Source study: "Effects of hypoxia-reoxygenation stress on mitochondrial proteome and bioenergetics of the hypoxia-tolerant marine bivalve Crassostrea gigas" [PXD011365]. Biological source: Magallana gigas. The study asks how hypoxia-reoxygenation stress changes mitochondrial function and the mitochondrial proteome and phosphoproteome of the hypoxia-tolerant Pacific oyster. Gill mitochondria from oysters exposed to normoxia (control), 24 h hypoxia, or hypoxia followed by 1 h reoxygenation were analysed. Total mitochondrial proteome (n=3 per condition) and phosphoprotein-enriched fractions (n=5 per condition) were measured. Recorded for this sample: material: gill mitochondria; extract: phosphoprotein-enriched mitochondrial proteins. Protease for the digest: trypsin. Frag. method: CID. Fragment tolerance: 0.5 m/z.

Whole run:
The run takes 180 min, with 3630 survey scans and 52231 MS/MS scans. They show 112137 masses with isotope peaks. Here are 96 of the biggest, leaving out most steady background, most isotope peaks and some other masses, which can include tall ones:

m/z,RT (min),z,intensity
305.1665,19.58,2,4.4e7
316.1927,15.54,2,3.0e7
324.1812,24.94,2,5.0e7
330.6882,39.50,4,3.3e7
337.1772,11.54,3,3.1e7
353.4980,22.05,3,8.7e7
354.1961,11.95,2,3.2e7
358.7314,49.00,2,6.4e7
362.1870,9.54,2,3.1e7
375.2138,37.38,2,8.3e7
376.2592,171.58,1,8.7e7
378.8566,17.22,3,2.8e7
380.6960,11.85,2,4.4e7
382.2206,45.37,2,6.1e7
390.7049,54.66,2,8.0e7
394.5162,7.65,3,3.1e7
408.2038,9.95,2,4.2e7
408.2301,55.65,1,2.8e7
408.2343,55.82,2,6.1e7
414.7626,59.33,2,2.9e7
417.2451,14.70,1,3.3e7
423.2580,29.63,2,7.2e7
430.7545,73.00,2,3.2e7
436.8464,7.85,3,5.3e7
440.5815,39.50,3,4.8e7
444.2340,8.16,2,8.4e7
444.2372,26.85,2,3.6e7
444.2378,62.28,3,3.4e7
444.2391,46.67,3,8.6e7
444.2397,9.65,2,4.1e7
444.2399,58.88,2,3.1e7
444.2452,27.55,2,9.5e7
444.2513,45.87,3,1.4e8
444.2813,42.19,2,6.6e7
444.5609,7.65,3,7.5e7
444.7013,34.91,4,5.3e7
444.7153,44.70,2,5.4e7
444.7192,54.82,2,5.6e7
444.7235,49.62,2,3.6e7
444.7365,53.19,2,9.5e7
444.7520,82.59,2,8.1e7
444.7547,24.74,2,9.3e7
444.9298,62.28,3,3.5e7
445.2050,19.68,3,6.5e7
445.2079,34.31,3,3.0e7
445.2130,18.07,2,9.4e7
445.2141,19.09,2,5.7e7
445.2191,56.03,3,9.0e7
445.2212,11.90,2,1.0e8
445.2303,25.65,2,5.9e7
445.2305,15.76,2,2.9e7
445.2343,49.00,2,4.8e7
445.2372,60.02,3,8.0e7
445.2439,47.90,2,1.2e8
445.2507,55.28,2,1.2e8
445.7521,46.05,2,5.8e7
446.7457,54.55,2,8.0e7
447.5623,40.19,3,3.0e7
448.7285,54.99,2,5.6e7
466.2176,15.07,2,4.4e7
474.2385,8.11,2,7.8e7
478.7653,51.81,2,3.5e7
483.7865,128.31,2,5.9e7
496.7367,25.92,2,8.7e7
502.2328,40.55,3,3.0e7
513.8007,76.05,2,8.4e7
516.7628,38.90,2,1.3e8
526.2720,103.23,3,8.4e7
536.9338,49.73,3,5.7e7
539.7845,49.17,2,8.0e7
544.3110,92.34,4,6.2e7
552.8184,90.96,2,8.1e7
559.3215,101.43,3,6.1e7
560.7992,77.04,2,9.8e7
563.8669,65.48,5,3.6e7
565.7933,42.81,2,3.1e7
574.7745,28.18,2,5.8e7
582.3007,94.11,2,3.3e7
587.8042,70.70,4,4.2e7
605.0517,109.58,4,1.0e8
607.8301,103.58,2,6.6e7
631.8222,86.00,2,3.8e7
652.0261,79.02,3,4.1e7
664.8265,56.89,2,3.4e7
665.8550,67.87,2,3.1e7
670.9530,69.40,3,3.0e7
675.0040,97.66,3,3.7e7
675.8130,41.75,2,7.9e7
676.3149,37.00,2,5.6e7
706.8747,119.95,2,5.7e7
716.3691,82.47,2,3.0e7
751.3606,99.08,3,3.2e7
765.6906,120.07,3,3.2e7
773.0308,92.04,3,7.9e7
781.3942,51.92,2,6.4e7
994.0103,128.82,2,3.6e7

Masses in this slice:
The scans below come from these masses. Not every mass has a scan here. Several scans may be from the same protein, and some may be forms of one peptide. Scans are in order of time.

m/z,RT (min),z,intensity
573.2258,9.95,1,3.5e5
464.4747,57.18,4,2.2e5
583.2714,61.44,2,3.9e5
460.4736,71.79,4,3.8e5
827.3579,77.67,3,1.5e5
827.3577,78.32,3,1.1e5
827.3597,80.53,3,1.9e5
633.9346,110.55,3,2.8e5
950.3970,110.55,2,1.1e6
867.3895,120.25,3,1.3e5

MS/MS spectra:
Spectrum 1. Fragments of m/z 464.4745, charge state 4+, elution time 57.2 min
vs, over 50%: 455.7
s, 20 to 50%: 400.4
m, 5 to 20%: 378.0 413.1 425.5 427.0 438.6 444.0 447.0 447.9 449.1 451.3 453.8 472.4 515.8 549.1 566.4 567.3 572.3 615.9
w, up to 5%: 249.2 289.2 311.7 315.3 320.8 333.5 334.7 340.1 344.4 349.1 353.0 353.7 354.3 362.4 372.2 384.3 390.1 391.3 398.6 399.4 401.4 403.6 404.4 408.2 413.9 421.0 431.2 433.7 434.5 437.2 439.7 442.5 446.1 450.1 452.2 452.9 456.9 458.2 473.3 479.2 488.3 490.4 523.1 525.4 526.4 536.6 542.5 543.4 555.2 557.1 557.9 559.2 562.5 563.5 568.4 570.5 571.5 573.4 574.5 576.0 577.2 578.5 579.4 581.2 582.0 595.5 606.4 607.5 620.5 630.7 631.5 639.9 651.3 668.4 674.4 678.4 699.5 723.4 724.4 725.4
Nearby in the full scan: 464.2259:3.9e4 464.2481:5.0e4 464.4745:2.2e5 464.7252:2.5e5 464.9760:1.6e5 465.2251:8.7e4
Assignment: KM(+15.99)DVSFTSPVFHSSNR
Probability: 0.90
Source protein: Uncharacterized protein (A0A8W8MMD0, Magallana gigas)
Peak identities: 447.9 = b8-H2O++; 455.7 = y12+++; 472.4 = y8++; 515.8 = y9++; 566.4 = y10++; 577.2 = b5

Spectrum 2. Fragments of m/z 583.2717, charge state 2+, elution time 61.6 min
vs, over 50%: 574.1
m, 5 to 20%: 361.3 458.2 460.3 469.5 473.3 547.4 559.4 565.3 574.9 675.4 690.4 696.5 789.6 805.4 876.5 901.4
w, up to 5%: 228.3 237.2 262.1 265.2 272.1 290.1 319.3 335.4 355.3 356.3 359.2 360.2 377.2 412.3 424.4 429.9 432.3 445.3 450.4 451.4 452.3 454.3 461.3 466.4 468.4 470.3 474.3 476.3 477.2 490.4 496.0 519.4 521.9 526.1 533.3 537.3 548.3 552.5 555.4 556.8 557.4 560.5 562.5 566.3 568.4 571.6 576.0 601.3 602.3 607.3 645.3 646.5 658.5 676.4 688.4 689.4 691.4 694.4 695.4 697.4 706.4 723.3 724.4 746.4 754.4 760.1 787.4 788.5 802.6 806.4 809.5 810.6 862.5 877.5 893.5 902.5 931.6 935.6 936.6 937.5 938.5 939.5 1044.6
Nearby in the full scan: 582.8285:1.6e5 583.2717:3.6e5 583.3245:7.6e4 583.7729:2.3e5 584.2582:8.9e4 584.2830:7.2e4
Assignment: none found

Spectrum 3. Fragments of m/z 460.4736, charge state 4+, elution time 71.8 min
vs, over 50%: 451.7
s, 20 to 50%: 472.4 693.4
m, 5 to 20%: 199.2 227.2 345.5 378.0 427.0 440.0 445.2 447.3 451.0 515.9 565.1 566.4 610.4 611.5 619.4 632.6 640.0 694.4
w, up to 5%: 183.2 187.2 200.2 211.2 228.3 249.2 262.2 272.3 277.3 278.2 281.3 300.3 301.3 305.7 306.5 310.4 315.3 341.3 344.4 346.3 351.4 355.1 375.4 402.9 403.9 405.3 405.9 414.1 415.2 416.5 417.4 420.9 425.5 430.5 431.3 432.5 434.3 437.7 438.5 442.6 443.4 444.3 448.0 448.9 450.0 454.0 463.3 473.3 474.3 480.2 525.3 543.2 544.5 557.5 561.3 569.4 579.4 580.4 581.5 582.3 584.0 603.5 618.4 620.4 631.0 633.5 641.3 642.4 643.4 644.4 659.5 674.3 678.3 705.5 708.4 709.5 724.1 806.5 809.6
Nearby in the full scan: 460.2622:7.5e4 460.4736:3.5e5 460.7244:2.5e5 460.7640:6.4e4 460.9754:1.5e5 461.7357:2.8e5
Relative to scan 1, the neutral mass is about 16.00 Da lighter. The peaks in common include that scan's y8++, y9++ and y10++. Shifted by that mass: that scan's b5 to 561.3.
Assignment: KMDVSFTSPVFHSSNR
Probability: 0.80
Source protein: Uncharacterized protein (A0A8W8MMD0, Magallana gigas), if the peptide is right
Peak identities: 440.0 = b8-H2O++; 445.2 = y4-H2O; 448.9 = b8++; 472.4 = y8++; 515.9 = y9++; 543.2 = b5-H2O; 561.3 = b5; 566.4 = y10++; 640.0 = y11++; 708.4 = b6

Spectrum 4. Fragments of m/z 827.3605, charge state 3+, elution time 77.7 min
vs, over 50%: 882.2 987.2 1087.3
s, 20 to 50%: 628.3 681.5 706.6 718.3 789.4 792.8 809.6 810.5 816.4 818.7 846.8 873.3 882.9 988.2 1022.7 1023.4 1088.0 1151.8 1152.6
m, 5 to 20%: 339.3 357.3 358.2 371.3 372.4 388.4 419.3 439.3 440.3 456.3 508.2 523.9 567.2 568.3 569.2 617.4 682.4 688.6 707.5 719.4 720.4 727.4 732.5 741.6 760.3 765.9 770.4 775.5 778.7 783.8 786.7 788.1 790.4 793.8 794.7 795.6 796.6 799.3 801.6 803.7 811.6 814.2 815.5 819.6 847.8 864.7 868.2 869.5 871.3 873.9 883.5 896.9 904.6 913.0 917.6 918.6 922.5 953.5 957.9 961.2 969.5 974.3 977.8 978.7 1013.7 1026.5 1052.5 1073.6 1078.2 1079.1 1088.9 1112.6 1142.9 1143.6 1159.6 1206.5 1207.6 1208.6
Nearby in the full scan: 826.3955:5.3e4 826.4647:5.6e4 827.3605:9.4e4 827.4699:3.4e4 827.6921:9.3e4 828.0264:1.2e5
Assignment: TTN(+0.98)GDNALTEGTEEEKAPIAEEC(+57.02)
Probability: 0.60
Lower-ranked matches: TTNGDN(+0.98)ALTEGTEEEKAPIAEEC(+57.02) - 0.10
Source protein: Uncharacterized protein (A0A8W8MMD0, Magallana gigas), if the peptide is right
Peak identities, taking the likeliest candidate: 508.2 = y4; 718.3 = y6; 719.4 = y6 iso1; 770.4 = b8-H2O; 789.4 = y7; 790.4 = y7 iso1; 796.6 = y14++; 846.8 = y15++ or b16++; 882.2 = b17++; 917.6 = y8; 987.2 = b19++; 1022.7 = b20++; 1087.3 = b21++; 1151.8 = b22++

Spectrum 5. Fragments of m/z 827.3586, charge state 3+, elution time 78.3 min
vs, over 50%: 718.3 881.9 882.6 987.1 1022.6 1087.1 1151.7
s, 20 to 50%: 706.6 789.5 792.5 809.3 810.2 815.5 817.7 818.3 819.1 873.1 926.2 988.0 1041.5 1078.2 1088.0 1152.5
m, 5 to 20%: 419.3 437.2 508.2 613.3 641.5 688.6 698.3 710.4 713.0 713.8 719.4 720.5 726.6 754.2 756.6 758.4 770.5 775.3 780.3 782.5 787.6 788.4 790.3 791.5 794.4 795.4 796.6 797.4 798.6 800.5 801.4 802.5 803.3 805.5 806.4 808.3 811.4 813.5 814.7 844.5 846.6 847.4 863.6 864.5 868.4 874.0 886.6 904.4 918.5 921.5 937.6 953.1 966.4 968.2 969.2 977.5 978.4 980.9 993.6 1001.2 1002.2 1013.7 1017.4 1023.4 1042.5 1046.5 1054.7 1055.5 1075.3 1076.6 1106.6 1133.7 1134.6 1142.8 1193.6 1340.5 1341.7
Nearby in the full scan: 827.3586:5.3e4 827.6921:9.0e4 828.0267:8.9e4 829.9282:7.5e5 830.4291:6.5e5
Assignment: TTN(+0.98)GDNALTEGTEEEKAPIAEEC(+57.02)
Probability: 0.50
Lower-ranked matches: TTNGDN(+0.98)ALTEGTEEEKAPIAEEC(+57.02) - 0.10
Source protein: Uncharacterized protein (A0A8W8MMD0, Magallana gigas), if the peptide is right
Peak identities, taking the likeliest candidate: 419.3 = y3-H2O; 437.2 = y3; 508.2 = y4; 718.3 = y6; 719.4 = y6 iso1; 782.5 = b15++; 789.5 = y7; 790.3 = y7 iso1; 796.6 = y14++; 846.6 = b16++; 873.1 = b17-H2O++; 881.9 = b17++; 987.1 = b19++; 1022.6 = b20++; 1046.5 = y9; 1075.3 = b11; 1087.1 = b21++; 1151.7 = b22++

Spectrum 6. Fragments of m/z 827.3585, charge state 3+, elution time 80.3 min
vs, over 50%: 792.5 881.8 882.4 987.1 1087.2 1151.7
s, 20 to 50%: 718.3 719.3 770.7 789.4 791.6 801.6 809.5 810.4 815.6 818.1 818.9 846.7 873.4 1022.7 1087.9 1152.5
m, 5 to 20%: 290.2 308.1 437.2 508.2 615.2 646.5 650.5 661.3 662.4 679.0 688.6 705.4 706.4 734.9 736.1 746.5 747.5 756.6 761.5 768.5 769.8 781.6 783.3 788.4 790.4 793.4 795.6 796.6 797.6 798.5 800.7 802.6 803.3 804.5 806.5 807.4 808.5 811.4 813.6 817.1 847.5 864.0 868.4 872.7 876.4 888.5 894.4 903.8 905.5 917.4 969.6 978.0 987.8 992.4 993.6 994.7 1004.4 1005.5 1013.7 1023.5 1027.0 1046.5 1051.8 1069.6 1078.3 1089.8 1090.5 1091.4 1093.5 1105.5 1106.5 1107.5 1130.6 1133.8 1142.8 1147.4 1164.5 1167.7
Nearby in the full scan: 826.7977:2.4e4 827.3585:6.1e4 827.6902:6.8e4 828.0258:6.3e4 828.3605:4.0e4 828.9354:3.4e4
Assignment: TTN(+0.98)GDNALTEGTEEEKAPIAEEC(+57.02)
Probability: 0.80
Lower-ranked matches: TTNGDN(+0.98)ALTEGTEEEKAPIAEEC(+57.02) - 0.15
Source protein: Uncharacterized protein (A0A8W8MMD0, Magallana gigas)
Peak identities, taking the likeliest candidate: 308.1 = y2; 437.2 = y3; 508.2 = y4; 718.3 = y6; 719.3 = y6 iso1; 788.4 = b8; 789.4 = y7; 790.4 = y7 iso1; 796.6 = y14++; 881.8 = b17++; 903.8 = y16++; 917.4 = y8; 987.1 = b19++; 1022.7 = b20++; 1046.5 = y9; 1087.2 = b21++; 1130.6 = y21-H2O++; 1151.7 = b22++

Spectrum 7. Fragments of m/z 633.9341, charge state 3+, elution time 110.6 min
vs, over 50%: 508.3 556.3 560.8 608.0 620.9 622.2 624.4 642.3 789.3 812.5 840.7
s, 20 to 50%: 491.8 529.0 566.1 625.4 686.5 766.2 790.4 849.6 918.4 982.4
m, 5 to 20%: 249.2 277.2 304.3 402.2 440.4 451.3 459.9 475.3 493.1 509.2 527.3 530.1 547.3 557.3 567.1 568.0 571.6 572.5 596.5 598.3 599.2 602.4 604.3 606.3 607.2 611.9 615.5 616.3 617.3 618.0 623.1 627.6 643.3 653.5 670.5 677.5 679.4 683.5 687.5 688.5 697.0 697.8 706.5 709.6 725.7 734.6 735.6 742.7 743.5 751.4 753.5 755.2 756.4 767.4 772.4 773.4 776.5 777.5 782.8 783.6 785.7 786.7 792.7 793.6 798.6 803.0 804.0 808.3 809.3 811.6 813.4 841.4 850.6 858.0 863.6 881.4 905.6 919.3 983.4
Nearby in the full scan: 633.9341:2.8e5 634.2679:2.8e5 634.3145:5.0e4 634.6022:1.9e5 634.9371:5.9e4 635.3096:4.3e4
Assignment: SDPDNLFETDEEGFER
Probability: 0.99
Source protein: Uncharacterized protein (A0A8W8MMD0, Magallana gigas)
Peak identities: 304.3 = y2; 451.3 = y3; 459.9 = b8++; 491.8 = y8++; 508.3 = y4; 509.2 = y4 iso1; 529.0 = b5; 530.1 = b5 iso1; 556.3 = y9++; 642.3 = b6; 643.3 = b6 iso1; 686.5 = y11++; 697.0 = b12++; 766.2 = y6; 767.4 = y6 iso1; 789.3 = b7; 849.6 = y14++; 863.6 = b15++; 881.4 = y7; 918.4 = b8; 919.3 = b8 iso1; 982.4 = y8; 983.4 = y8 iso1

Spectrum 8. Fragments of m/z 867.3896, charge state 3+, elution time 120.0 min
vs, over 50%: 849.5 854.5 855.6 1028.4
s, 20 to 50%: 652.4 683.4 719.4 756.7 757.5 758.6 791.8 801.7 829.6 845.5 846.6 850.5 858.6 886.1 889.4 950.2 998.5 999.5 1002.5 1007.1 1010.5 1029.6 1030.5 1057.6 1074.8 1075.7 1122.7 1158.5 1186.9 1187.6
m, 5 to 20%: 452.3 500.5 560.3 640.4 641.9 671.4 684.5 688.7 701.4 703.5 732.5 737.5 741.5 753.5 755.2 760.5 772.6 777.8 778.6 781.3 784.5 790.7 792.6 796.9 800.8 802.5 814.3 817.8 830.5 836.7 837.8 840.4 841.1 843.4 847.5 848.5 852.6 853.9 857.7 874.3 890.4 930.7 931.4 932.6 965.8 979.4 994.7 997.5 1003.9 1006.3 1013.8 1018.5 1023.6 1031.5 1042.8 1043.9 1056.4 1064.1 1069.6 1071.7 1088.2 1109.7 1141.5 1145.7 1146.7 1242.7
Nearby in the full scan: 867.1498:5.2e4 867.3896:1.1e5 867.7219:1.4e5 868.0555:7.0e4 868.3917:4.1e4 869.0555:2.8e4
Assignment: VDPTEQAIGC(+71.04)SDATLC(+57.02)SELSSSMK
Probability: 0.85
Source protein: Uncharacterized protein (A0A8W8MMD0, Magallana gigas)
Peak identities: 452.3 = y4; 652.4 = y6; 741.5 = b7; 781.3 = y7; 845.5 = y15++; 854.5 = b8; 930.7 = y17++; 1028.4 = y9; 1029.6 = y9 iso1; 1141.5 = y10; 1242.7 = y11

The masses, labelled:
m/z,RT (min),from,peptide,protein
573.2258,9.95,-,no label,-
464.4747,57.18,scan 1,KM(+15.99)DVSFTSPVFHSSNR,Uncharacterized protein (A0A8W8MMD0)
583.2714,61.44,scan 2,no label,-
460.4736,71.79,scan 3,KMDVSFTSPVFHSSNR (uncertain),"Uncharacterized protein (A0A8W8MMD0), if the peptide is right"
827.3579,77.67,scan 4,TTN(+0.98)GDNALTEGTEEEKAPIAEEC(+57.02) (uncertain),"Uncharacterized protein (A0A8W8MMD0), if the peptide is right"
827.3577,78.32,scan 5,TTN(+0.98)GDNALTEGTEEEKAPIAEEC(+57.02) (uncertain),"Uncharacterized protein (A0A8W8MMD0), if the peptide is right"
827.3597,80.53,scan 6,TTN(+0.98)GDNALTEGTEEEKAPIAEEC(+57.02) (site uncertain),Uncharacterized protein (A0A8W8MMD0)
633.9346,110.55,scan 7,SDPDNLFETDEEGFER,Uncharacterized protein (A0A8W8MMD0)
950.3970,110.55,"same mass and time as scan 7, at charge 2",SDPDNLFETDEEGFER,Uncharacterized protein (A0A8W8MMD0)
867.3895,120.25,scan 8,VDPTEQAIGC(+71.04)SDATLC(+57.02)SELSSSMK,Uncharacterized protein (A0A8W8MMD0)

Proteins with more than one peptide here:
- Scans 1, 6, 7 and 8: 4 peptides of Uncharacterized protein (A0A8W8MMD0, Magallana gigas). These scans cover residues 106-121, 293-308, 342-365 and 448-470 of its 470 residues. Scans 3, 4 and 5 may belong here too.